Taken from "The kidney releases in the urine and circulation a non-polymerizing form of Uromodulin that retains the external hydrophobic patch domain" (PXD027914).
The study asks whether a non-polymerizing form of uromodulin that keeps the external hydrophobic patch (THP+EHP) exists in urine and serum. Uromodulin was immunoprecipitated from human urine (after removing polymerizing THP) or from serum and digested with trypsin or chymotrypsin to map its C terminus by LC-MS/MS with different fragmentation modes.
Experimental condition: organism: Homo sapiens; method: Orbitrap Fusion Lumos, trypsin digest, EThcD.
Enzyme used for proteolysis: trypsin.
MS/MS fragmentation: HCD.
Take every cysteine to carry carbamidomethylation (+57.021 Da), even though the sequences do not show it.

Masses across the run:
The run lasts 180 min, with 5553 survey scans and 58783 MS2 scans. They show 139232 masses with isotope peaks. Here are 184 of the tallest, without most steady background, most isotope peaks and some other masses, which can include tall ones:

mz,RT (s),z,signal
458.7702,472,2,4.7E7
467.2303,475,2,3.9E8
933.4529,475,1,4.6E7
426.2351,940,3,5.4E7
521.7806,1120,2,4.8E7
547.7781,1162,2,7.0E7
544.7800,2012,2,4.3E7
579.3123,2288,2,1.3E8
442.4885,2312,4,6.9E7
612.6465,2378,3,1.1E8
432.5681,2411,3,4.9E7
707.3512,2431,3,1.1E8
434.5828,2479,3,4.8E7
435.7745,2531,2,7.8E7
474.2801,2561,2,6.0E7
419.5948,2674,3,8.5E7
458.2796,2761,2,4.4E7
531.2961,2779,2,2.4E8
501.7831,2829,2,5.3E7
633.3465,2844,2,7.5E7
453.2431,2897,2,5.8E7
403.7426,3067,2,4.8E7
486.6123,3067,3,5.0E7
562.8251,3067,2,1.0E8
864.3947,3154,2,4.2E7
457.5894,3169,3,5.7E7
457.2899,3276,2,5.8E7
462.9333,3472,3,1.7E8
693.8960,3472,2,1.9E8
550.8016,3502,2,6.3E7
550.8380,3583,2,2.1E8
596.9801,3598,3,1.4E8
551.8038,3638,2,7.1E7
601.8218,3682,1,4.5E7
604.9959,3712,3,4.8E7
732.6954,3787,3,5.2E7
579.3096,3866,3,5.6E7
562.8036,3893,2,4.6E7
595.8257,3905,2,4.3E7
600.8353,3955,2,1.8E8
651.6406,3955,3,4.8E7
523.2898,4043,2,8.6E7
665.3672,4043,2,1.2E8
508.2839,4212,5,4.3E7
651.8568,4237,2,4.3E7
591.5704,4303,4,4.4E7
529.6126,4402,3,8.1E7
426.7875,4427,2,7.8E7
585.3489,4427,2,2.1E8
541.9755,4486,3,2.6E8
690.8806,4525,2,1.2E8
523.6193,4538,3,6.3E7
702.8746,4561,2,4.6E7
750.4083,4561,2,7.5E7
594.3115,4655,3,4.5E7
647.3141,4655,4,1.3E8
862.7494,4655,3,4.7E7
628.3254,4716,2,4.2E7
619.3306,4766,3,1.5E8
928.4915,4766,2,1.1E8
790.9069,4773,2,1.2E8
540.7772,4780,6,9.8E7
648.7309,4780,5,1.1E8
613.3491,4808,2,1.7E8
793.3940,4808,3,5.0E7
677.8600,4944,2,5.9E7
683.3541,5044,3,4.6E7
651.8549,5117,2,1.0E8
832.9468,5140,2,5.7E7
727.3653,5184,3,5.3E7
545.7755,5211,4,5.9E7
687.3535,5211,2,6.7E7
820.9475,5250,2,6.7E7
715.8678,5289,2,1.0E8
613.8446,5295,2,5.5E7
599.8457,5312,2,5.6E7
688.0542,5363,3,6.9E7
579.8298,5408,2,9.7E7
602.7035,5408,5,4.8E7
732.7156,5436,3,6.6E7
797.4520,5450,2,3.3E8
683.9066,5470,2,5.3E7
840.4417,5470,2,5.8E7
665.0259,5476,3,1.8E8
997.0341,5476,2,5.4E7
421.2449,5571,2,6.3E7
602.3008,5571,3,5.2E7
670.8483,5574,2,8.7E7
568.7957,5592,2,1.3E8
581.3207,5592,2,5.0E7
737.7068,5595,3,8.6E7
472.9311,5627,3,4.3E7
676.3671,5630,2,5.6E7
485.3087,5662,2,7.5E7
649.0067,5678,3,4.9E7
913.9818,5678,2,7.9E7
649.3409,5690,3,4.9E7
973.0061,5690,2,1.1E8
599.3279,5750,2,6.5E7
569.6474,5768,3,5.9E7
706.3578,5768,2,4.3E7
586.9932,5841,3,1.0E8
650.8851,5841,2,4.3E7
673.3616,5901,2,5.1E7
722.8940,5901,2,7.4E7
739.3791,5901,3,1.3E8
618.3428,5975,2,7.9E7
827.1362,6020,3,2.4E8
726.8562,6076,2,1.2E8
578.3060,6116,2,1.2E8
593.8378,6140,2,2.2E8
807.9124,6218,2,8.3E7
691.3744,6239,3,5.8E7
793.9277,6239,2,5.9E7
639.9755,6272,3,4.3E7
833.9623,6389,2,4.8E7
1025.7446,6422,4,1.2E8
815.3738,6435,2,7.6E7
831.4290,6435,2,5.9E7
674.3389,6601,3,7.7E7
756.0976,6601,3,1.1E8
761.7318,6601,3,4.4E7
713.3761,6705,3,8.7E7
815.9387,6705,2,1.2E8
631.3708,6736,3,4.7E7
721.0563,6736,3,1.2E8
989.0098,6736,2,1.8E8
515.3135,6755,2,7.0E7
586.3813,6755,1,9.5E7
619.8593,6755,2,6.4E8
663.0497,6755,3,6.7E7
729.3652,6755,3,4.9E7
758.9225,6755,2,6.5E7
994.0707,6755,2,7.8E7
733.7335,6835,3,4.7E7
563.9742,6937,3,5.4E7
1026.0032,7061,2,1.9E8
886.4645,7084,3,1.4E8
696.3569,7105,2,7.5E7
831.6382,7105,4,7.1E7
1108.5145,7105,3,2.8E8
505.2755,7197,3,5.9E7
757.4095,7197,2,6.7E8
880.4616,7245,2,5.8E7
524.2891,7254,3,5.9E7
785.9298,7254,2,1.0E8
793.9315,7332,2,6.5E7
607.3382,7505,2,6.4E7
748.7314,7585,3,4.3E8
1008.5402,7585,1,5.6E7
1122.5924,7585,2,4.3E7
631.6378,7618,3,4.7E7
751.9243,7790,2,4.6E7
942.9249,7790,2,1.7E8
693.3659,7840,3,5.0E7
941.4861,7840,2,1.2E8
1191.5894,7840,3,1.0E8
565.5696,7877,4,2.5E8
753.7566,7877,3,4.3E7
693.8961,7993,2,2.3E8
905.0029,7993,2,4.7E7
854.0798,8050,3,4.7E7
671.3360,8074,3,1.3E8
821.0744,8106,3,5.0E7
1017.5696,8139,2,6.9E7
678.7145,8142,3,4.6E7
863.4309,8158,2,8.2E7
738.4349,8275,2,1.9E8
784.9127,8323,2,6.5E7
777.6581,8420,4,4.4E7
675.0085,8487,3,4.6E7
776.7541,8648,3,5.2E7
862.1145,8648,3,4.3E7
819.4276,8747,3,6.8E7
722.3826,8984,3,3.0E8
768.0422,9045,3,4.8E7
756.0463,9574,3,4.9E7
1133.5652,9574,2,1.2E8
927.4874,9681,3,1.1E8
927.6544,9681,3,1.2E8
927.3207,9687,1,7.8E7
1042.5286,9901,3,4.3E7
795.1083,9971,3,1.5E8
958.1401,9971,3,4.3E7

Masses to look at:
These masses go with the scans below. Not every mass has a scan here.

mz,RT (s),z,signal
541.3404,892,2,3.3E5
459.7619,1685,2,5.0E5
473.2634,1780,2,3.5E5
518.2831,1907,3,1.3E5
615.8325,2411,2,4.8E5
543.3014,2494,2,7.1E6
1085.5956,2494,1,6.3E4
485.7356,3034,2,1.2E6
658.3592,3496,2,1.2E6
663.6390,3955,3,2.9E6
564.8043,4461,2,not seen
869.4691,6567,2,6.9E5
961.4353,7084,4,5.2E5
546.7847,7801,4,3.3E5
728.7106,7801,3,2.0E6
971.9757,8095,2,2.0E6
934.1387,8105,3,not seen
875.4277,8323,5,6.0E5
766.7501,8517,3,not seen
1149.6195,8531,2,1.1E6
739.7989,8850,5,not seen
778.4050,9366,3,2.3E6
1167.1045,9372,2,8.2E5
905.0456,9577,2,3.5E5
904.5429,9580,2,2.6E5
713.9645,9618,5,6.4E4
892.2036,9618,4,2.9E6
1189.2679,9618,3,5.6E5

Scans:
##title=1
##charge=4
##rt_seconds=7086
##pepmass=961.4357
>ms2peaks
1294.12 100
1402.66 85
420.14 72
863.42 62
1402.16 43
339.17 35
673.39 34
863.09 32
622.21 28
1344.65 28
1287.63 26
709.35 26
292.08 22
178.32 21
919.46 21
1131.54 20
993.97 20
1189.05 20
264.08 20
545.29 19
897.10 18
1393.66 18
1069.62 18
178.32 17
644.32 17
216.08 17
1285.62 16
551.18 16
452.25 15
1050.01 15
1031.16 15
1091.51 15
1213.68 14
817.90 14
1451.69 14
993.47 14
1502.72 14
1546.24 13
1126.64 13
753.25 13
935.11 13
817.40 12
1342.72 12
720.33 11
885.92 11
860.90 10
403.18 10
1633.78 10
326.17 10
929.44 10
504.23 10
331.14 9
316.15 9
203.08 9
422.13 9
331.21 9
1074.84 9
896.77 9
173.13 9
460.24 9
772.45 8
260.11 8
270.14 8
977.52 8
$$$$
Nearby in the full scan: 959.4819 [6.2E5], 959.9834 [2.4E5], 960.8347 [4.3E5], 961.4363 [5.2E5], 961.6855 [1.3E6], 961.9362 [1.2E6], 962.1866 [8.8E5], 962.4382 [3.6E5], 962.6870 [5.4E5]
ID: CMQMAMSTVDTPIDYLNTHGTSTPVGDAKEMEGVR
Confidence: 98%
Annotated peaks: y24++ (1294.12) | y26++ M+1 (1402.66) | b3 (420.14) | y24+++ M+1 (863.42) | y26++ (1402.16) | y24+++ (863.09) | b5 (622.21) | y25++ (1344.65) | y12 (1287.63) | b2 (292.08) | y8 (919.46) | y21++ (1131.54) | y19++ M+1 (993.97) | y22++ (1189.05) | a2 (264.08) | y25+++ M+1 (897.10) | y26-NH3++ (1393.66) | y12++ (644.32) | y24-NH3++ (1285.62) | b4 (551.18) | y20++ (1050.01) | y10 (1091.51) | y16++ M+1 (817.90) | y27++ (1451.69) | y19++ (993.47) | b6 (753.25) | y26+++ (935.11) | y16++ (817.40) | y6 (720.33) | y17++ (885.92) | internal-STVD (403.18) | y16 (1633.78) | internal-PID (326.17) | internal-QMA (331.14) | internal-TVD (316.15) | internal-MA (203.08) | y3 (331.21) | y25+++ (896.77) | y8++ (460.24) | internal-MQ (260.11)

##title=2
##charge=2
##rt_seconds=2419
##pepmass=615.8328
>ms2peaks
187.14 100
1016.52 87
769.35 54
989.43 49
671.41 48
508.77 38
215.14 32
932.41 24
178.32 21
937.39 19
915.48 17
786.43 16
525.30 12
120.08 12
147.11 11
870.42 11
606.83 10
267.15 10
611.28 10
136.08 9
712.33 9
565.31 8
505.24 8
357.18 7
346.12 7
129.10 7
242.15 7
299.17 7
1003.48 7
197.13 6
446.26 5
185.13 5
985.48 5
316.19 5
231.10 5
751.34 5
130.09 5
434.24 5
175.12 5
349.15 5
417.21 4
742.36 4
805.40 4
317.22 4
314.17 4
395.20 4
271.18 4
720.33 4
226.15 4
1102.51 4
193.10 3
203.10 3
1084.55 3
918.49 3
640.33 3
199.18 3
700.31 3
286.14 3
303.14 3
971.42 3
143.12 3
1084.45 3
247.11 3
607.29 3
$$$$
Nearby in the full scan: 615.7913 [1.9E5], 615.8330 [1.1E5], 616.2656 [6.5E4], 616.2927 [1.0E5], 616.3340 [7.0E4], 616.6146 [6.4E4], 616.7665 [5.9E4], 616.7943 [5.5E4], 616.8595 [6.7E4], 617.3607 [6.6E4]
ID: TITEDPKEAVK
Confidence: 85%
Lower-ranked matches: TLTEDPKEAVK - 15%
Annotated peaks (best match): a2 (187.14) | y9 (1016.52) | y6 (671.41) | y9++ (508.77) | b2 (215.14) | y8 (915.48) | y7 (786.43) | internal-PKEAV (525.30) | y1 (147.11) | precursor-H2O++ (606.83) | y10++ (565.31) | internal-TED (346.12) | y1-H2O (129.10) | b2-H2O (197.13) | y4 (446.26) | b9 (985.48) | b3 (316.19) | internal-TE (231.10) | y1-NH3 (130.09) | y3 (317.22) | internal-PK (226.15) | internal-TE-CO (203.10) | b10 (1084.55)

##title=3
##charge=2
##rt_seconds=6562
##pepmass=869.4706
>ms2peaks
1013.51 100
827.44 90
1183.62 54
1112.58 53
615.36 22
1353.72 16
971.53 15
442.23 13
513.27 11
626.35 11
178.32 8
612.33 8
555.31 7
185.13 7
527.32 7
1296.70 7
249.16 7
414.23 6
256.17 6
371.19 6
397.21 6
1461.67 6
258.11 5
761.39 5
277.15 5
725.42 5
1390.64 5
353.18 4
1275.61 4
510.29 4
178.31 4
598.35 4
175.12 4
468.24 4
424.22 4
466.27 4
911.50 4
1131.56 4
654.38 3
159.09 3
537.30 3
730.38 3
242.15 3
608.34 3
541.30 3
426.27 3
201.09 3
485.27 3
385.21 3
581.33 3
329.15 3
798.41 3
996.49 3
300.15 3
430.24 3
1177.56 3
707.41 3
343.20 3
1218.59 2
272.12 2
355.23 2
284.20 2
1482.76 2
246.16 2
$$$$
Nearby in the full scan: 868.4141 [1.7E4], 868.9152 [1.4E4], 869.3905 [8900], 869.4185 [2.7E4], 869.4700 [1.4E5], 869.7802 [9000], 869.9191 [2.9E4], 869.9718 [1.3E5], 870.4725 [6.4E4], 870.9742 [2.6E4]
ID: LAAEGLAVWPDAQAVAR
Confidence: 99%
Annotated peaks: y9 (1013.51) | y8 (827.44) | y11 (1183.62) | y10 (1112.58) | y6 (615.36) | y13 (1353.72) | b5 (442.23) | b7 (626.35) | b6 (555.31) | b2 (185.13) | a6 (527.32) | y12 (1296.70) | a5 (414.23) | b3 (256.17) | internal-AEGL (371.19) | internal-AEG (258.11) | b8 (725.42) | a7 (598.35) | y1 (175.12) | b5-H2O (424.22) | b9 (911.50) | immonium W (159.09) | b6-H2O (537.30) | y7 (730.38) | internal-GLA (242.15) | b7-H2O (608.34) | internal-AE (201.09) | b4 (385.21) | internal-AAEG (329.15) | y9-NH3 (996.49) | internal-EGL (300.15) | b8-H2O (707.41) | internal-AAE (272.12) | internal-LAV (284.20) | y14 (1482.76) | y2 (246.16)

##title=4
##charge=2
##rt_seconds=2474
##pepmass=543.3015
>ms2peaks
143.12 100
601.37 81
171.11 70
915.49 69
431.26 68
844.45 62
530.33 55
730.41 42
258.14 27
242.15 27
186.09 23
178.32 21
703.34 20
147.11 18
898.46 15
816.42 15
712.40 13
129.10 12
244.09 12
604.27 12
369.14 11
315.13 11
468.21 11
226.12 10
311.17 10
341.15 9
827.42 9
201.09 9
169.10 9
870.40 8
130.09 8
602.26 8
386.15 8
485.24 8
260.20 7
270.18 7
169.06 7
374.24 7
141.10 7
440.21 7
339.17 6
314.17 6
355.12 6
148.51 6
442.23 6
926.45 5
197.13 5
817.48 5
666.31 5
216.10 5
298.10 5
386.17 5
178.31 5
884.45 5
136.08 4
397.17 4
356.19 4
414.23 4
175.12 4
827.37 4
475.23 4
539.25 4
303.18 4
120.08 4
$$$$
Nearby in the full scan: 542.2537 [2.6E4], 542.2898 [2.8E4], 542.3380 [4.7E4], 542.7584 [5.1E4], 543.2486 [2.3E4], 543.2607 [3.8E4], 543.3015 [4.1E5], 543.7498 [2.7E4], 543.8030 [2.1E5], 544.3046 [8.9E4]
ID: GLANEAVGNIK
Confidence: 99%
Annotated peaks: a2 (143.12) | y6 (601.37) | b2 (171.11) | y9 (915.49) | y4 (431.26) | y8 (844.45) | y5 (530.33) | y7 (730.41) | b3 (242.15) | internal-AN (186.09) | y1 (147.11) | y9-NH3 (898.46) | y7-H2O (712.40) | y1-H2O (129.10) | internal-NE (244.09) | internal-ANE (315.13) | b5-NH3 (468.21) | y8-NH3 (827.42) | internal-EA (201.09) | y1-NH3 (130.09) | b5 (485.24) | y2 (260.20) | y3 (374.24) | b4-NH3 (339.17) | internal-NE-CO (216.10) | internal-ANEA (386.17) | b4 (356.19) | y4-NH3 (414.23) | b6-NH3 (539.25)

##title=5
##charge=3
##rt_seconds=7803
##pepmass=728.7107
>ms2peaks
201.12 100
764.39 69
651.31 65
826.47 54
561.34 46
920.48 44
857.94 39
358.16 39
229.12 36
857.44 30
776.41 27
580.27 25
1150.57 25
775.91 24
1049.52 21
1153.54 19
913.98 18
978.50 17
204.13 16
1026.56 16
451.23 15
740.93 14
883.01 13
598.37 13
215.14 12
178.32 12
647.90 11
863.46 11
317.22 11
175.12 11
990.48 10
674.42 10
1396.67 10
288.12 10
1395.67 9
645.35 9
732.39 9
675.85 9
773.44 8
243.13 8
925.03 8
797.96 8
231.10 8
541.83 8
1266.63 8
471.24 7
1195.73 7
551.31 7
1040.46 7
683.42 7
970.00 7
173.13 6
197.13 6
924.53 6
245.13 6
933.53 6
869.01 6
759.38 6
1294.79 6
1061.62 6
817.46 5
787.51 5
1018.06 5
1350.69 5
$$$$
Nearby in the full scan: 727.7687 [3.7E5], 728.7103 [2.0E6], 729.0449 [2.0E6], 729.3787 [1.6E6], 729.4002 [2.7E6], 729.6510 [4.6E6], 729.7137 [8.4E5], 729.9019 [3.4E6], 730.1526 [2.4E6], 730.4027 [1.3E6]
ID: DIELYSLCEHHLLPFIGK
Confidence: 99%
Annotated peaks: a2 (201.12) | y5 (561.34) | y14++ M+1 (857.94) | b3 (358.16) | b2 (229.12) | y14++ (857.44) | y13++ M+1 (776.41) | y13++ (775.91) | y15++ (913.98) | y16++ (978.50) | y2 (204.13) | y3 (317.22) | y6 (674.42) | y12++ (732.39) | y11++ (675.85) | b4 (471.24) | y9 (1061.62) | y7 (787.51) | y11 (1350.69)
Probably mixed in: SIGHHLKPVLIVADNGLTEGVLAEFER, charge 4, m/z 729.40; its peaks: y1 (175.12) | y3 (451.23) | y4 (580.27) | b6 (645.35) | y5 (651.31) | y6 (764.39) | b7 (773.44) | y7 (863.46) | y8 (920.48) | y9 (1049.52) | y10 (1150.57) | b11 (1195.73) | b12 (1294.79)

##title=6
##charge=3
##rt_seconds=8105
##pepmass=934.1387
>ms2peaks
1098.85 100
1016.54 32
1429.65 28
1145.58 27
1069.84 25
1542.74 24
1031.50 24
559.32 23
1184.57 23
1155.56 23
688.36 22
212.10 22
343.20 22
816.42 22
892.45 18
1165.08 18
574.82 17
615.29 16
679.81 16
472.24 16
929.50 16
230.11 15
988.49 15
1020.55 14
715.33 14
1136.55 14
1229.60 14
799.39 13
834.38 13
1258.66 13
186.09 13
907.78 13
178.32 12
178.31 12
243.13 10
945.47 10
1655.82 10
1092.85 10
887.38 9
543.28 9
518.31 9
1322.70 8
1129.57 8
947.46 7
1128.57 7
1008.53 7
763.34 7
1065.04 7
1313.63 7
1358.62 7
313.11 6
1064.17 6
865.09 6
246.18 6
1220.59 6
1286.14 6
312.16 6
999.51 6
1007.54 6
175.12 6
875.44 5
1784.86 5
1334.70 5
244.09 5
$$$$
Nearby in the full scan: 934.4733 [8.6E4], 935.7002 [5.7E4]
ID: no confident match

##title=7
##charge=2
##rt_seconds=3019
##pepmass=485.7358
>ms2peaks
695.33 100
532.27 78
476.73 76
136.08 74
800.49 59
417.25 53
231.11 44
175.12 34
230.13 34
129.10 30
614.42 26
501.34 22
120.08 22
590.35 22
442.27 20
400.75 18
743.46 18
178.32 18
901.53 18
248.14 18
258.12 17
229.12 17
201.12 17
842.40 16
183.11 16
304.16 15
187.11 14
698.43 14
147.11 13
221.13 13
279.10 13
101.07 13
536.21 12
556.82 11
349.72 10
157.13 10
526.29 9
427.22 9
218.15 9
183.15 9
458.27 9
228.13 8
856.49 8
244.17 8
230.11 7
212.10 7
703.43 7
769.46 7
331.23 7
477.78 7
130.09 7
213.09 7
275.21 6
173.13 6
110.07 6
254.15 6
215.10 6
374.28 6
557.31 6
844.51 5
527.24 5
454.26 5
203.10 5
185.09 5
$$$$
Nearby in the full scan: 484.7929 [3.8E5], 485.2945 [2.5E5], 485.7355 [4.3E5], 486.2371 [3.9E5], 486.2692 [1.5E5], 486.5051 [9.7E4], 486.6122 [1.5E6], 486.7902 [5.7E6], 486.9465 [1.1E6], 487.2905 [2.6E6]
ID: QFYDLER
Confidence: 99%
Annotated peaks: y5 (695.33) | y4 (532.27) | precursor-H2O++ (476.73) | immonium Y (136.08) | y3 (417.25) | y1 (175.12) | immonium F (120.08) | a2 (248.14) | b2-H2O (258.12) | internal-DL (229.12) | internal-DL-CO (201.12) | y6 (842.40) | y2 (304.16) | internal-YD (279.10) | a1 (101.07) | b4-H2O (536.21)

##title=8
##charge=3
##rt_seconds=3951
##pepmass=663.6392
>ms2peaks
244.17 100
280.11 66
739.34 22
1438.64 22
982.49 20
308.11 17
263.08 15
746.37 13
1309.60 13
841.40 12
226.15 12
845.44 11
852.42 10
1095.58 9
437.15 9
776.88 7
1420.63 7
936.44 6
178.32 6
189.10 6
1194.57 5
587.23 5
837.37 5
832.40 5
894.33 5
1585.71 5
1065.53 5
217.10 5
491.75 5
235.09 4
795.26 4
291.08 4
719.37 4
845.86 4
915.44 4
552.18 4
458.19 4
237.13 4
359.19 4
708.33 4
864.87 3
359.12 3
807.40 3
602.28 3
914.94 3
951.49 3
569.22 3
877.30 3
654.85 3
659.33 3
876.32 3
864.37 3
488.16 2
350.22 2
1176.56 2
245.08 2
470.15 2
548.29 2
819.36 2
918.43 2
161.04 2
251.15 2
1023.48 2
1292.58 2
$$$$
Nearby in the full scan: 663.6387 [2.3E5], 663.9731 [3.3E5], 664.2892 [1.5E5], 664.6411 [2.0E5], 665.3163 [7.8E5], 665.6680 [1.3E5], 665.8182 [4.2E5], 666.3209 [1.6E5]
ID: CFEDENVIHVSNSVDPK
Confidence: 99%
Annotated peaks: y2 (244.17) | a2 (280.11) | y9 (982.49) | b2 (308.11) | y7 (746.37) | y15++ (841.40) | y2-H2O (226.15) | y8 (845.44) | y10 (1095.58) | b3 (437.15) | y14++ (776.88) | y15-H2O++ (832.40) | b7 (894.33) | y9++ (491.75) | b6 (795.26) | y13++ (719.37) | y16++ M+1 (915.44) | b4 (552.18) | internal-DENV (458.19) | internal-HV (237.13) | y3 (359.19) | b15-H2O++ M+1 (864.87) | internal-DEN (359.12) | y16++ (914.94) | b7-NH3 (877.30) | y12++ (654.85) | y6 (659.33) | b7-H2O (876.32) | b15-H2O++ (864.37) | internal-EDEN (488.16) | internal-VIH (350.22) | internal-ED (245.08) | y10++ (548.29) | internal-IH (251.15)

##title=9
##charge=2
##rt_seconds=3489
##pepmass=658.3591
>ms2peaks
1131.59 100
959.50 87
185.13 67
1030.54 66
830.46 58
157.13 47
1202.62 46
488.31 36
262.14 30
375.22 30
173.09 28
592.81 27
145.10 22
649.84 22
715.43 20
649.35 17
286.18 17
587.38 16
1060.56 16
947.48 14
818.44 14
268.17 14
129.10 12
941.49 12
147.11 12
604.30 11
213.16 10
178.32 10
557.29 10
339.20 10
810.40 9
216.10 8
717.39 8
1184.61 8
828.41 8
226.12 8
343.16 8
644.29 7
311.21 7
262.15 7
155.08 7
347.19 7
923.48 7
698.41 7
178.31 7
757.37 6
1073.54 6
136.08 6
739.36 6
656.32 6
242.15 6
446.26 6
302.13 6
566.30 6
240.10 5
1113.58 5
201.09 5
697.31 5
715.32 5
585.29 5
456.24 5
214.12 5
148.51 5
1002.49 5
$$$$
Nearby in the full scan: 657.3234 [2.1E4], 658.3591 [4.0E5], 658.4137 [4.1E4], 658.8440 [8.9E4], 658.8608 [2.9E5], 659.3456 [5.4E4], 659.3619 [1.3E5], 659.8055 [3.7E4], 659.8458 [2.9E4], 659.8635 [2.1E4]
ID: IATAEDQVLLDK
Confidence: 99%
Annotated peaks: y10 (1131.59) | y8 (959.50) | b2 (185.13) | y9 (1030.54) | y7 (830.46) | a2 (157.13) | y11 (1202.62) | y4 (488.31) | y2 (262.14) | y3 (375.22) | internal-AT (173.09) | y11-H2O++ (592.81) | internal-AT-CO (145.10) | precursor-NH3++ (649.84) | y6 (715.43) | precursor-H2O++ (649.35) | b3 (286.18) | y5 (587.38) | b3-H2O (268.17) | y1-H2O (129.10) | b9 (941.49) | y1 (147.11) | internal-VL (213.16) | y10-H2O++ (557.29) | b4-H2O (339.20) | b8-H2O (810.40) | y11-H2O (1184.61) | b8 (828.41) | internal-DQV (343.16) | internal-AT-H2O (155.08) | b9-H2O (923.48) | y6-NH3 (698.41) | internal-TAE (302.13) | y10++ (566.30) | y10-H2O (1113.58) | internal-AE (201.09) | internal-DQVL (456.24)

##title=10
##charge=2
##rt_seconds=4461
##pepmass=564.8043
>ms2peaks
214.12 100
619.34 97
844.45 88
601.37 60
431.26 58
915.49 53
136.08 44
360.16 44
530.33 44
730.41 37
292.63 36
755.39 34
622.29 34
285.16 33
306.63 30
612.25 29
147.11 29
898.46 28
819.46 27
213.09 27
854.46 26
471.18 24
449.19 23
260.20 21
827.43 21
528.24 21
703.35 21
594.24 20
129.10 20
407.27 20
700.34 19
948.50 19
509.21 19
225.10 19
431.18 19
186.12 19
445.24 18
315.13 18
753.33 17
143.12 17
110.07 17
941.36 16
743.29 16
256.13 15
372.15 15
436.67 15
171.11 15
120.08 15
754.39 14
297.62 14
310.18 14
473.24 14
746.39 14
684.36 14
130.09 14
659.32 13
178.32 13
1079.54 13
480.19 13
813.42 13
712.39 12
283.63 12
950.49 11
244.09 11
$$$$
Relative to scan 4, the neutral mass is about 43.01 Da heavier. The peaks in common include that scan's y1, y2, y4, y5, y6, y7, y8 and y9. Shifted by that mass: scan 4's b2 to 214.12, b3 to 285.16, b5 to 528.24.
ID: [Carbamyl]-GLANEAVGNIK
Confidence: 90%
Annotated peaks: b2 (214.12) | y8 (844.45) | y6 (601.37) | y4 (431.26) | y9 (915.49) | y5 (530.33) | y7 (730.41) | b3 (285.16) | y1 (147.11) | y9-NH3 (898.46) | y2 (260.20) | y8-NH3 (827.43) | b5 (528.24) | y1-H2O (129.10) | a2 (186.12) | internal-ANE (315.13) | y1-NH3 (130.09) | y7-H2O (712.39)

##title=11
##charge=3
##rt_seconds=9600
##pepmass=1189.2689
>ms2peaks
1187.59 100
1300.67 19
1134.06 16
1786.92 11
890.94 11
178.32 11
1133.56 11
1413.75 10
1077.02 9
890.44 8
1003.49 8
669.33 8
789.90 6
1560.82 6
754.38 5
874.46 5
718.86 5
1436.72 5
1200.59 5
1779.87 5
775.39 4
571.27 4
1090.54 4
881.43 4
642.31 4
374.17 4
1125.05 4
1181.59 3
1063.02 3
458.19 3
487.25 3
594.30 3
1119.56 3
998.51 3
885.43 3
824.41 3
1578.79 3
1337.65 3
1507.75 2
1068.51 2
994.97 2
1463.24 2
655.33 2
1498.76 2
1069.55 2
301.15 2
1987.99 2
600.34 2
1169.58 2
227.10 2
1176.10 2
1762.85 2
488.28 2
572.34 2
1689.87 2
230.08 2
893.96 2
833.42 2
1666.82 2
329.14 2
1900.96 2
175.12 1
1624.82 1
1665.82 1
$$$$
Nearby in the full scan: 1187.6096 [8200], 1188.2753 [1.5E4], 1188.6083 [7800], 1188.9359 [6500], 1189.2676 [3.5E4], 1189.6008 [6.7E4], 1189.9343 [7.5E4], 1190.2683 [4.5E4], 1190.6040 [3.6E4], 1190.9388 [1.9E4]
ID: GGDVELAKDIAMHVAASNPEFLLPSEVSAEAIER
Confidence: 99%
Annotated peaks: y11 (1187.59) | y12 (1300.67) | b22++ M+1 (1134.06) | y16 (1786.92) | b18++ M+1 (890.94) | b22++ (1133.56) | y13 (1413.75) | b21++ (1077.02) | b18++ (890.44) | b13++ (669.33) | b16++ (789.90) | y14 (1560.82) | b15++ (754.38) | y8 (874.46) | b14++ (718.86) | b14 (1436.72) | b12 (1200.59) | b18 (1779.87) | y7 (775.39) | b6 (571.27) | y10 (1090.54) | b18-H2O++ (881.43) | b7 (642.31) | internal-PEF (374.17) | b22-NH3++ (1125.05) | b23-NH3++ (1181.59) | b5 (458.19) | internal-PEFL (487.25) | y11++ (594.30) | b10 (998.51) | b9 (885.43) | b17-H2O++ (824.41) | b16 (1578.79) | b13 (1337.65) | b15 (1507.75) | b21-NH3++ (1068.51) | b20-NH3++ (994.97) | b11 (1069.55) | a4 (301.15) | y18 (1987.99) | internal-PEFLL (600.34) | y11-H2O (1169.58) | internal-PE (227.10) | b18-NH3 (1762.85) | y4 (488.28) | y15 (1689.87) | b3 (230.08) | y16++ (893.96) | b17++ (833.42) | b17 M+1 (1666.82) | b4 (329.14) | y17 (1900.96) | y1 (175.12) | b17 (1665.82)

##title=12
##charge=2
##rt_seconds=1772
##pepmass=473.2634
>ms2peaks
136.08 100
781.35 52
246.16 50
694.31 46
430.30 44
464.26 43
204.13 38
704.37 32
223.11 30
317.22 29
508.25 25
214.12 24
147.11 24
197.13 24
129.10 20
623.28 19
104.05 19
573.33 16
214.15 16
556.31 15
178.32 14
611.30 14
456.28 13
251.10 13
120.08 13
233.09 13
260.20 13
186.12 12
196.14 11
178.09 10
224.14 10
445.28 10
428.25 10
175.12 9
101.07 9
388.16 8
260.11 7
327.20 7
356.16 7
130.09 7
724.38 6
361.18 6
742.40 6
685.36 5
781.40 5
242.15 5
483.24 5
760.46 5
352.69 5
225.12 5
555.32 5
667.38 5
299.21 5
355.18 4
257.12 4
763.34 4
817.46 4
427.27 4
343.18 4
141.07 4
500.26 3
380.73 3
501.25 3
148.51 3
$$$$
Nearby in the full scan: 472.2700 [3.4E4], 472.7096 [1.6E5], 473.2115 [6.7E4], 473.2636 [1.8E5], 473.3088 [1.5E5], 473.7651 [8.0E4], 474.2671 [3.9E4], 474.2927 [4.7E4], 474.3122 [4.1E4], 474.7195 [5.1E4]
ID: QLMQQLGK
Confidence: 99%
Annotated peaks: precursor-H2O++ (464.26) | y2 (204.13) | y6 (704.37) | y3 (317.22) | y1 (147.11) | y1-H2O (129.10) | immonium M (104.05) | y5 (573.33) | a2 (214.15) | y5-NH3 (556.31) | b5-H2O (611.30) | y2-H2O (186.12) | b2-H2O (224.14) | y4 (445.28) | y4-NH3 (428.25) | a1 (101.07) | internal-MQQ (388.16) | b3-NH3 (356.16) | y1-NH3 (130.09) | b6-H2O (724.38) | b7-H2O (781.40) | b2 (242.15) | b4-H2O (483.24) | y6++ (352.69) | b2-NH3 (225.12) | y3-H2O (299.21) | b3-H2O (355.18) | y7 (817.46) | y4-H2O (427.27) | b4 (501.25)
Probably mixed in: YSADFDAR, charge 2, m/z 472.71; its peaks: y1 (175.12) | y2 (246.16) | b2 (251.10) | y3 (361.18) | y4 (508.25) | y5 (623.28) | y6 (694.31) | y7 (781.35)

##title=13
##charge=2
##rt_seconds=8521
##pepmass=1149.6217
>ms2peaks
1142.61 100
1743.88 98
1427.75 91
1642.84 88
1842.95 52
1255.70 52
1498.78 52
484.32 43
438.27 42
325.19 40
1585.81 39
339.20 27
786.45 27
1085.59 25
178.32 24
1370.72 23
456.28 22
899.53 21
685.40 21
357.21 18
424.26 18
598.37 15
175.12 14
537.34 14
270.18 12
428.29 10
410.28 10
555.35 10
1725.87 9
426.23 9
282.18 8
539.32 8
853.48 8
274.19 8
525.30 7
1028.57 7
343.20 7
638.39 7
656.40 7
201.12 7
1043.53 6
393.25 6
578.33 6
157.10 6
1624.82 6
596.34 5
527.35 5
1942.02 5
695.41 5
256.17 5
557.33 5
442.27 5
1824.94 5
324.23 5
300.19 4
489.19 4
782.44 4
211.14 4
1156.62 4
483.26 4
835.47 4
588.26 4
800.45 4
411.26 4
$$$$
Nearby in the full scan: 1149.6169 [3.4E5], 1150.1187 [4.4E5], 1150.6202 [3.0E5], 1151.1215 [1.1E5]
ID: GVLSVVTGSAGDIGGELTSNPIVR
Confidence: 99%
Annotated peaks: y11 (1142.61) | y18 (1743.88) | y14 (1427.75) | y17 (1642.84) | y19 (1842.95) | y12 (1255.70) | y15 (1498.78) | y4 (484.32) | b5-H2O (438.27) | internal-NPI (325.19) | y16 (1585.81) | b4-H2O (339.20) | y7 (786.45) | y10 (1085.59) | y13 (1370.72) | b5 (456.28) | y8 (899.53) | y6 (685.40) | b4 (357.21) | internal-NPIV (424.26) | y5 (598.37) | y1 (175.12) | b6-H2O (537.34) | b3 (270.18) | a5 (428.29) | b6 (555.35) | y18-H2O (1725.87) | internal-VLS-H2O (282.18) | b10-H2O (853.48) | y2 (274.19) | y9 (1028.57) | b7-H2O (638.39) | b7 (656.40) | internal-LS (201.12) | b12 (1043.53) | b2 (157.10) | y17-H2O (1624.82) | a6 (527.35) | y20 (1942.02) | b8-H2O (695.41) | y19-H2O (1824.94) | internal-VLS (300.19) | b9-H2O (782.44) | internal-PI (211.14) | b13 (1156.62) | b9 (800.45)

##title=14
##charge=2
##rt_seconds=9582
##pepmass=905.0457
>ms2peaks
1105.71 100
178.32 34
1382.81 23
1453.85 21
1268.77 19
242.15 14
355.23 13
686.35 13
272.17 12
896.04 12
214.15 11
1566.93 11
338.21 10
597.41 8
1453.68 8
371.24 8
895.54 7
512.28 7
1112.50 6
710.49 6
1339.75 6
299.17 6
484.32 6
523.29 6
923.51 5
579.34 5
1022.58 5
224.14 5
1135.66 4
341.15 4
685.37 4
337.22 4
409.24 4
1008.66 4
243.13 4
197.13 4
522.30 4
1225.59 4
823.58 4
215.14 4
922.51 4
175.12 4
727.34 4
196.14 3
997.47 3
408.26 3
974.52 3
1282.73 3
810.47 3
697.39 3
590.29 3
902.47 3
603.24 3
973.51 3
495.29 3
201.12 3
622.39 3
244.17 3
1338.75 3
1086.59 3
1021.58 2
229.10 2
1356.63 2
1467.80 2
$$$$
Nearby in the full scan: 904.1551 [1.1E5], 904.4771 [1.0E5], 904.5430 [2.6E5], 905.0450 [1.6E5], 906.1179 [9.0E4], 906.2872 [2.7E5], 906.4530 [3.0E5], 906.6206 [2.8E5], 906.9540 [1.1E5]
ID: QLLANYPNALLILVPR with an M+1 precursor
Confidence: 99%
Annotated peaks: y10 (1105.71) | y12 (1382.81) | y13 (1453.85) | y11 (1268.77) | b2 (242.15) | b3 (355.23) | b6-NH3 (686.35) | y2 (272.17) | precursor-H2O++ M+1 (896.04) | a2 (214.15) | y14 (1566.93) | b3-NH3 (338.21) | y5 (597.41) | y3 (371.24) | precursor-H2O++ (895.54) | y6 (710.49) | internal-LAN (299.17) | y4 (484.32) | b5-NH3 (523.29) | b2-H2O (224.14) | b6-H2O (685.37) | b3-H2O (337.22) | b4-NH3 (409.24) | y9 (1008.66) | internal-VP (197.13) | b5-H2O (522.30) | y7 (823.58) | y1 (175.12) | b4-H2O (408.26) | internal-PNALLI (622.39)

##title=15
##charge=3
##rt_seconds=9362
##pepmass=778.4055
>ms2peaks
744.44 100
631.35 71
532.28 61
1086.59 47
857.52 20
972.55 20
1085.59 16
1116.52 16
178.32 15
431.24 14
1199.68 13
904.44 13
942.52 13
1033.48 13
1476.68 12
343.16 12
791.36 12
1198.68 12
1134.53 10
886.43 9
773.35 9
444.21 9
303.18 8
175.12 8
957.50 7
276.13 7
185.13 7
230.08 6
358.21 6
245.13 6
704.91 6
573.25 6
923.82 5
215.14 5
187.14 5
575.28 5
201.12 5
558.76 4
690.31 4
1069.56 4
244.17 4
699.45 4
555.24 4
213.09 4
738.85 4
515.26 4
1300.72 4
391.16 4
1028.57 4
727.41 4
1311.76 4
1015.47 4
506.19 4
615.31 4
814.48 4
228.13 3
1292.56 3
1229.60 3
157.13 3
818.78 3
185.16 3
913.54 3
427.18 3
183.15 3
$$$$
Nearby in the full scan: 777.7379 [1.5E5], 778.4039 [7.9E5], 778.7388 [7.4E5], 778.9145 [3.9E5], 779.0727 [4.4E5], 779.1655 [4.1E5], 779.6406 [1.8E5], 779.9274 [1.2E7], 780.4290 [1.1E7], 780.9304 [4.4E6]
ID: LAFQDDTIETLNDILVTQQR
Confidence: 99%
Annotated peaks: y6 (744.44) | y5 (631.35) | y4 (532.28) | y9 (1086.59) | y7 (857.52) | y8 (972.55) | b10-H2O (1116.52) | y3 (431.24) | y10 (1199.68) | b8 (904.44) | b9 (1033.48) | b13 (1476.68) | internal-LND (343.16) | b7 (791.36) | b10 (1134.53) | b8-H2O (886.43) | b7-H2O (773.35) | internal-TLND (444.21) | y2 (303.18) | y1 (175.12) | internal-FQ (276.13) | b2 (185.13) | internal-ND (230.08) | internal-TI (215.14) | internal-TI-CO (187.14) | b5 (575.28) | internal-VT (201.12) | b6 (690.31) | y9-NH3 (1069.56) | y4-NH3 (515.26) | y11 (1300.72) | internal-FQD (391.16) | y6-NH3 (727.41) | b9-H2O (1015.47) | internal-FQDD (506.19) | internal-LN (228.13) | b11-H2O (1229.60) | a2 (157.13)
Probably mixed in: FPIIGDVDGLGLALR, charge 2, m/z 778.45; its peaks: b2 (245.13) | b3 (358.21) | y7 (699.45) | y8 (814.48) | y9 (913.54) | y10 (1028.57) | y11 (1085.59) | y12 (1198.68) | y13 (1311.76)

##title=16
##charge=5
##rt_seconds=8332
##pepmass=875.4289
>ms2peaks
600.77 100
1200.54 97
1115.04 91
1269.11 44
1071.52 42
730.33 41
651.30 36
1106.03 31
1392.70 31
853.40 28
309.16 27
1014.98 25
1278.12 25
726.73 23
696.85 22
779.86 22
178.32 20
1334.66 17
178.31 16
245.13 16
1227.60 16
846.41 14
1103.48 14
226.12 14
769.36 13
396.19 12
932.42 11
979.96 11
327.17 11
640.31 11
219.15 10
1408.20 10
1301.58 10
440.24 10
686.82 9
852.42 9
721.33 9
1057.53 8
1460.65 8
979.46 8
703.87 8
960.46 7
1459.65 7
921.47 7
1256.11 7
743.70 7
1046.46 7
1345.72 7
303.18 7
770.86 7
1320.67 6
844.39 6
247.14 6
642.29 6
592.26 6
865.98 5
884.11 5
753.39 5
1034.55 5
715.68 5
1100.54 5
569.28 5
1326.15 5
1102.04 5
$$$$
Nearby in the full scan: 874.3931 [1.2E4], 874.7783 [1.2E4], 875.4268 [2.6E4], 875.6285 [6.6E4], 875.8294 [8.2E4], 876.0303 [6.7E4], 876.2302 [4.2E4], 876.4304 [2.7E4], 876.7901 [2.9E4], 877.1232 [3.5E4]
ID: LPSALDNRPMRFDEWEAISPQTIFVSATPGNYEAEHAGR
Confidence: 99%
Annotated peaks: y11++ (600.77) | y11 (1200.54) | b19++ (1115.04) | b22-H2O++ (1269.11) | b18++ (1071.52) | y14++ (730.33) | y12++ (651.30) | b19-H2O++ (1106.03) | y16++ (853.40) | internal-PQT-H2O (309.16) | b17++ (1014.98) | b22++ (1278.12) | y15++ (779.86) | b23++ (1334.66) | b21++ (1227.60) | y10 (1103.48) | internal-PQ (226.12) | y7 (769.36) | y8 (932.42) | b16++ M+1 (979.96) | internal-PQT (327.17) | y6 (640.31) | internal-FV-CO (219.15) | b24++ (1408.20) | y12 (1301.58) | y4 (440.24) | y13++ (686.82) | b22+++ (852.42) | y14-H2O++ (721.33) | y14 M+1 (1460.65) | b16++ (979.46) | y18++ (960.46) | y14 (1459.65) | b19+++ (743.70) | y9 (1046.46) | y3 (303.18) | y15-H2O++ (770.86) | y16-H2O++ (844.39) | internal-FV (247.14) | y12-H2O++ (642.29) | y11-NH3++ (592.26) | y20+++ (715.68) | y5 (569.28) | b23-NH3++ (1326.15)

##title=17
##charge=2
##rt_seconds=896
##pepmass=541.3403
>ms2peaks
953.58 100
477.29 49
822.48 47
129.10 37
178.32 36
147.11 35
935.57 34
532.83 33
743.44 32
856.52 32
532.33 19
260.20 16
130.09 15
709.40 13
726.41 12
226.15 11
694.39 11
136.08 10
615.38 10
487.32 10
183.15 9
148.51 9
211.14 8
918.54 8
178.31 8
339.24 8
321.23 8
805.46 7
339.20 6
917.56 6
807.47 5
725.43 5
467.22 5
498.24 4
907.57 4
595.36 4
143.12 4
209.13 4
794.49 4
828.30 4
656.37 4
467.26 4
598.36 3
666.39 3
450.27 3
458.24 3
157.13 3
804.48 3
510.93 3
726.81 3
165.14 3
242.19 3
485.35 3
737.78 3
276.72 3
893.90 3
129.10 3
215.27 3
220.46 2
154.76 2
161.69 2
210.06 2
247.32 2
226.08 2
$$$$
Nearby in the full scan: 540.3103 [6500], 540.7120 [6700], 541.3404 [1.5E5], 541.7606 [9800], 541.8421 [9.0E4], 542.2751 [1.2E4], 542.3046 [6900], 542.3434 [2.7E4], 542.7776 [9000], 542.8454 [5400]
ID: KPIQQGGLLK
Confidence: 99%
Annotated peaks: y9 (953.58) | y9++ (477.29) | b8 (822.48) | y1-H2O (129.10) | y1 (147.11) | b9 (935.57) | precursor-NH3++ (532.83) | y7 (743.44) | y8 (856.52) | precursor-H2O++ (532.33) | y2 (260.20) | y1-NH3 (130.09) | b7 (709.40) | y7-NH3 (726.41) | b2 (226.15) | y6 (615.38) | y5 (487.32) | internal-PI-CO (183.15) | internal-PI (211.14) | b9-NH3 (918.54) | b3 (339.24) | b3-H2O (321.23) | b8-NH3 (805.46) | internal-PIQ (339.20) | b9-H2O (917.56) | a9 (907.57) | b5 (595.36) | b2-NH3 (209.13) | a8 (794.49) | internal-PIQQ (467.26) | y6-NH3 (598.36) | b4-NH3 (450.27) | b8-H2O (804.48) | y2-H2O (242.19)

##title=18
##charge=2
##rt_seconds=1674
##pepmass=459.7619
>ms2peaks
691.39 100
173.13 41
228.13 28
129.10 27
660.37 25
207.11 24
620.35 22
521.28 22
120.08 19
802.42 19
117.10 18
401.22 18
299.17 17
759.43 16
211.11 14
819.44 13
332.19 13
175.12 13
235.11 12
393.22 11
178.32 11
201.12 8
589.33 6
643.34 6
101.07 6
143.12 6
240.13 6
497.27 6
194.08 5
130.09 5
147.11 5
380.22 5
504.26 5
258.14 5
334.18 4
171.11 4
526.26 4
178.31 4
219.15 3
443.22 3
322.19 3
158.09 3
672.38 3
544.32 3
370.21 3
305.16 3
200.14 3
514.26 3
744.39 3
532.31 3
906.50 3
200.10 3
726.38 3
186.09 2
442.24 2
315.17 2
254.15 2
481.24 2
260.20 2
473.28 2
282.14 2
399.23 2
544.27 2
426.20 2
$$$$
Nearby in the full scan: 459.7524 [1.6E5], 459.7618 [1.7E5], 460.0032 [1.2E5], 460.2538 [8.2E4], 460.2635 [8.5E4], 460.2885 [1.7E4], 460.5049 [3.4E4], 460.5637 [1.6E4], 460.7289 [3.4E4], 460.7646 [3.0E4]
ID: VQAVQAFR
Confidence: 99%
Annotated peaks: y6 (691.39) | b2 (228.13) | y5 (620.35) | y4 (521.28) | immonium F (120.08) | y7-NH3 (802.42) | b3 (299.17) | b2-NH3 (211.11) | y7 (819.44) | y1 (175.12) | y3 (393.22) | immonium Q (101.07) | internal-AV-CO (143.12) | y4-NH3 (504.26) | internal-AV (171.11) | y2 (322.19) | y1-NH3 (158.09) | internal-AVQA (370.21) | y2-NH3 (305.16) | a2 (200.14) | internal-QA (200.10) | b3-NH3 (282.14)
Probably mixed in: SLKEGQTVSFVAEKGQK, charge 4, m/z 459.75; its peaks: y1 (147.11) | b2 (201.12) | y3 (332.19) | y5 (589.33) | b6 (643.34) | y6 (660.37) | b7 (744.39) | y7 (759.43) | y8 (906.50)

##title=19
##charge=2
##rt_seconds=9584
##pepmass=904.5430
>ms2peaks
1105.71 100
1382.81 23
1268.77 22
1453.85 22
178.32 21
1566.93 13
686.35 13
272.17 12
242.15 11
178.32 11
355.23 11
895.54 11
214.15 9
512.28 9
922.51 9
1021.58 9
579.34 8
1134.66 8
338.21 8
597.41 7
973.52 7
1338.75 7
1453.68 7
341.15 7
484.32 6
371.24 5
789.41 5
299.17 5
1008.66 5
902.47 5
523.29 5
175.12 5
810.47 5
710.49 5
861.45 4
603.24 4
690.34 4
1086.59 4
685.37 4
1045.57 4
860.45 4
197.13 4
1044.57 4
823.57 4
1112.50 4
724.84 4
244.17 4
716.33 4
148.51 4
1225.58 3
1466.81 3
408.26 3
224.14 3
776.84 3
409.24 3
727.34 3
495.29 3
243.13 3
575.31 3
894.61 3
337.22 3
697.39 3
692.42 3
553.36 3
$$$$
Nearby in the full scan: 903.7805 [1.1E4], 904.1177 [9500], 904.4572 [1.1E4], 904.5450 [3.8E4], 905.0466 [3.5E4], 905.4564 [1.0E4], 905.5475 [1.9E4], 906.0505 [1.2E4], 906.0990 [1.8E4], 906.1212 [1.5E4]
ID: QLLANYPNALLILVPR
Confidence: 99%
Annotated peaks: y10 (1105.71) | y12 (1382.81) | y11 (1268.77) | y13 (1453.85) | y14 (1566.93) | b6-NH3 (686.35) | y2 (272.17) | b2 (242.15) | b3 (355.23) | precursor-H2O++ (895.54) | a2 (214.15) | b3-NH3 (338.21) | y5 (597.41) | y4 (484.32) | y3 (371.24) | internal-LAN (299.17) | y9 (1008.66) | b5-NH3 (523.29) | y1 (175.12) | y6 (710.49) | b6-H2O (685.37) | internal-VP (197.13) | y7 (823.57) | b4-H2O (408.26) | b2-H2O (224.14) | b4-NH3 (409.24) | y8 (894.61) | b3-H2O (337.22) | y10++ (553.36)

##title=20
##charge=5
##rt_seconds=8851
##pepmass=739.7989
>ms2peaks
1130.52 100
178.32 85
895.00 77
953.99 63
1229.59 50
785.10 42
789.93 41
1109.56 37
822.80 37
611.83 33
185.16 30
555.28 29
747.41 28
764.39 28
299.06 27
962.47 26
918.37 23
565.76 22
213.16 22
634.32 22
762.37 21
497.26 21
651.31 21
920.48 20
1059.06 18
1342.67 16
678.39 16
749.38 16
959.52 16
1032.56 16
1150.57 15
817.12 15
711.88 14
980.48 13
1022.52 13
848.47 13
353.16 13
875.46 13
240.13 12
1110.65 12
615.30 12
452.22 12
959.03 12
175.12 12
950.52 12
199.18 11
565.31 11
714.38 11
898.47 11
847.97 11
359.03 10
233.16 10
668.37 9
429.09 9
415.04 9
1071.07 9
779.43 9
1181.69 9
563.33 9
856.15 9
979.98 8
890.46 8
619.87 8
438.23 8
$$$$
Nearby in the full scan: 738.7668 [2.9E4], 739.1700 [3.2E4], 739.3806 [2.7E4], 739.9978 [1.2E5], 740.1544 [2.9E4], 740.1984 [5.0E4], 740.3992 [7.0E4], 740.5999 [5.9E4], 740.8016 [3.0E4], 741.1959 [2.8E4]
ID: no confident match

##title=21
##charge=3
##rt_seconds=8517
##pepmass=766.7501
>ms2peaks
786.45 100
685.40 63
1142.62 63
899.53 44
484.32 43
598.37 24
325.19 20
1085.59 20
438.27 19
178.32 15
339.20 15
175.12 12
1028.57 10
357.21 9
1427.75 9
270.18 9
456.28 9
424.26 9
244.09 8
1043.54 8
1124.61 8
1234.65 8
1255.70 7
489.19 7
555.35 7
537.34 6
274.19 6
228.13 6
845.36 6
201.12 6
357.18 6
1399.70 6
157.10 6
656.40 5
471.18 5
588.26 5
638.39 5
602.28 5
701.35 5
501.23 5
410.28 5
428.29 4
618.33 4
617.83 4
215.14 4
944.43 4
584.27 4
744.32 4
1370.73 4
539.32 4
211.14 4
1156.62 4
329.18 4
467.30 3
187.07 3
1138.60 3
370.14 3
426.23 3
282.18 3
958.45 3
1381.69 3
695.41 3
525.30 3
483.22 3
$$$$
The same neutral mass as scan 13, at another charge and at about the same time. The peaks in common include that scan's y7, y8, y9, y10, y11, y12, y13 and y14.
ID: GVLSVVTGSAGDIGGELTSNPIVR
Confidence: 99%
Annotated peaks: y7 (786.45) | y6 (685.40) | y11 (1142.62) | y8 (899.53) | y4 (484.32) | y5 (598.37) | internal-NPI (325.19) | y10 (1085.59) | b5-H2O (438.27) | b4-H2O (339.20) | y1 (175.12) | y9 (1028.57) | b4 (357.21) | y14 (1427.75) | b3 (270.18) | b5 (456.28) | internal-NPIV (424.26) | internal-AGD (244.09) | b12 (1043.54) | y11-H2O (1124.61) | y12 (1255.70) | b6 (555.35) | b6-H2O (537.34) | y2 (274.19) | internal-IGG (228.13) | internal-LS (201.12) | internal-AGDI (357.18) | b16 (1399.70) | b2 (157.10) | b7 (656.40) | b7-H2O (638.39) | a5 (428.29) | internal-LT (215.14) | y13 (1370.73) | internal-PI (211.14) | b13 (1156.62) | y4-NH3 (467.30) | internal-GE (187.07) | b13-H2O (1138.60) | b16-H2O (1381.69) | b8-H2O (695.41)

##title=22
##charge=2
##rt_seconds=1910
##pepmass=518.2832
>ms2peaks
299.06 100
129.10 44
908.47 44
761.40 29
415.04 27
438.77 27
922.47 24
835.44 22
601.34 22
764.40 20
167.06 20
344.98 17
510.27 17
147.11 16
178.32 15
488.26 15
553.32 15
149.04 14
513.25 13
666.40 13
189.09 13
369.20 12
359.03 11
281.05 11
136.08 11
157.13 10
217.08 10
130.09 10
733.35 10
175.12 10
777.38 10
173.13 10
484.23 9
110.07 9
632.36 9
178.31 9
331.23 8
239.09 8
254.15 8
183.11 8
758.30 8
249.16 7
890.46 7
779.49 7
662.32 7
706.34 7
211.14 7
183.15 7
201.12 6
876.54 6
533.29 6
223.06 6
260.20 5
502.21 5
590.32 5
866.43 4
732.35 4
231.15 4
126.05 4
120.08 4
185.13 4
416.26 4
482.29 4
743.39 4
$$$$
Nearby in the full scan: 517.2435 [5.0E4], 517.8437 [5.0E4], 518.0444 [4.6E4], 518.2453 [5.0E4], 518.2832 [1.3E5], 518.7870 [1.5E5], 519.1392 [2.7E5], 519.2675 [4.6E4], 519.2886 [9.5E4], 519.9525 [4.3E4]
ID: LSAYLQNAR
Confidence: 98%
Annotated peaks: y8 (922.47) | y7 (835.44) | y5 (601.34) | y6 (764.40) | y4 (488.26) | immonium Y (136.08) | y1 (175.12) | a2 (173.13) | b3-H2O (254.15) | b2-H2O (183.11) | b2 (201.12)
Probably mixed in: KFEVSDAIK, charge 2, m/z 518.79; its peaks: y1 (147.11) | y2 (260.20) | y3 (331.23) | y5 (533.29) | y6 (632.36) | b6 (706.34) | y7 (761.40) | b7 (777.38) | b8 (890.46) | y8 (908.47)

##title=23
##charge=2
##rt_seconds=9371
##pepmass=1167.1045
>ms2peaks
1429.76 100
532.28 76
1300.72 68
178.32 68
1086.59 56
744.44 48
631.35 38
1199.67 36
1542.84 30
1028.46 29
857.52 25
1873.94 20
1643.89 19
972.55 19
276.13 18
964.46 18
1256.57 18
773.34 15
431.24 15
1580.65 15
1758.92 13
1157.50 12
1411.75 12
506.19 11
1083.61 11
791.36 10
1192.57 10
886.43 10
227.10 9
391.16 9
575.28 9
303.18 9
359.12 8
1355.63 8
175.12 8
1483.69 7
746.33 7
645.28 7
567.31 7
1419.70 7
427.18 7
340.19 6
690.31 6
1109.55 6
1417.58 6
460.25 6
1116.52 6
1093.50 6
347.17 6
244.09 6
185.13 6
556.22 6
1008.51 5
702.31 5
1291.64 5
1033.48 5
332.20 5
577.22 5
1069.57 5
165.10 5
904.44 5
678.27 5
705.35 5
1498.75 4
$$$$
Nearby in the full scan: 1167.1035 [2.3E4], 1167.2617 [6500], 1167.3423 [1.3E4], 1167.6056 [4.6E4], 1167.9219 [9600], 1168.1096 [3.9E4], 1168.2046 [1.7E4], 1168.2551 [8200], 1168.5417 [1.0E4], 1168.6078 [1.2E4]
Same neutral mass as scan 15, at another charge and at about the same time. Shared peaks include that scan's y4, y5, y6, y7, y8, y9, y10 and y11.
ID: LAFQDDTIETLNDILVTQQR
Confidence: 99%
Annotated peaks: y12 (1429.76) | y4 (532.28) | y11 (1300.72) | y9 (1086.59) | y6 (744.44) | y5 (631.35) | y10 (1199.67) | y13 (1542.84) | y7 (857.52) | y16 (1873.94) | y14 (1643.89) | y8 (972.55) | internal-FQ (276.13) | b7-H2O (773.34) | y3 (431.24) | y15 (1758.92) | y12-H2O (1411.75) | internal-FQDD (506.19) | b7 (791.36) | b8-H2O (886.43) | internal-FQD (391.16) | b5 (575.28) | y2 (303.18) | internal-QDD (359.12) | y1 (175.12) | b6 (690.31) | b4 (460.25) | b10-H2O (1116.52) | internal-AFQ (347.17) | internal-QD (244.09) | b2 (185.13) | b9 (1033.48) | b3 (332.20) | y9-NH3 (1069.57) | b8 (904.44)
Probably mixed in: MNHYVTPDLCDAYPELVQVVEPM[Oxidation]FSNFGGR, charge 3, m/z 1167.87; its peaks: b5 (645.28) | b6 (746.33) | y9 (1028.46) | y10 (1157.50) | y11 (1256.57) | y12 (1355.63) | b12 (1417.58) | y13 (1483.69) | b13 (1580.65)

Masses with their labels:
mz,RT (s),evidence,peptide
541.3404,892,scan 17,KPIQQGGLLK
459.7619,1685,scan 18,VQAVQAFR
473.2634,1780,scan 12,QLMQQLGK
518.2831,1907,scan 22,LSAYLQNAR
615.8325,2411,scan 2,TITEDPKEAVK
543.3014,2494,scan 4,GLANEAVGNIK
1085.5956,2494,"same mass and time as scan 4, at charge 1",GLANEAVGNIK
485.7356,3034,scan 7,QFYDLER
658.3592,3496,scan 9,IATAEDQVLLDK
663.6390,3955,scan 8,CFEDENVIHVSNSVDPK
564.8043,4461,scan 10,[Carbamyl]-GLANEAVGNIK
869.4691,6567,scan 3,LAAEGLAVWPDAQAVAR
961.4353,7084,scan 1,CMQMAMSTVDTPIDYLNTHGTSTPVGDAKEMEGVR
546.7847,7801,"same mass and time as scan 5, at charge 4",DIELYSLCEHHLLPFIGK
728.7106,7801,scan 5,DIELYSLCEHHLLPFIGK
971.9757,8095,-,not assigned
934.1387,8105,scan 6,not assigned
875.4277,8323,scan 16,LPSALDNRPMRFDEWEAISPQTIFVSATPGNYEAEHAGR
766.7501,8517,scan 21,GVLSVVTGSAGDIGGELTSNPIVR
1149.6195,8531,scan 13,GVLSVVTGSAGDIGGELTSNPIVR
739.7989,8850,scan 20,not assigned
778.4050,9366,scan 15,LAFQDDTIETLNDILVTQQR
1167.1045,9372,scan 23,LAFQDDTIETLNDILVTQQR
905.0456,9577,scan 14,QLLANYPNALLILVPR with an M+1 precursor
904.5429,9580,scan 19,QLLANYPNALLILVPR
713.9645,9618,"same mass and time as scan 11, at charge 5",GGDVELAKDIAMHVAASNPEFLLPSEVSAEAIER
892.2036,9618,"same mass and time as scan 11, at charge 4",GGDVELAKDIAMHVAASNPEFLLPSEVSAEAIER
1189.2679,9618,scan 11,GGDVELAKDIAMHVAASNPEFLLPSEVSAEAIER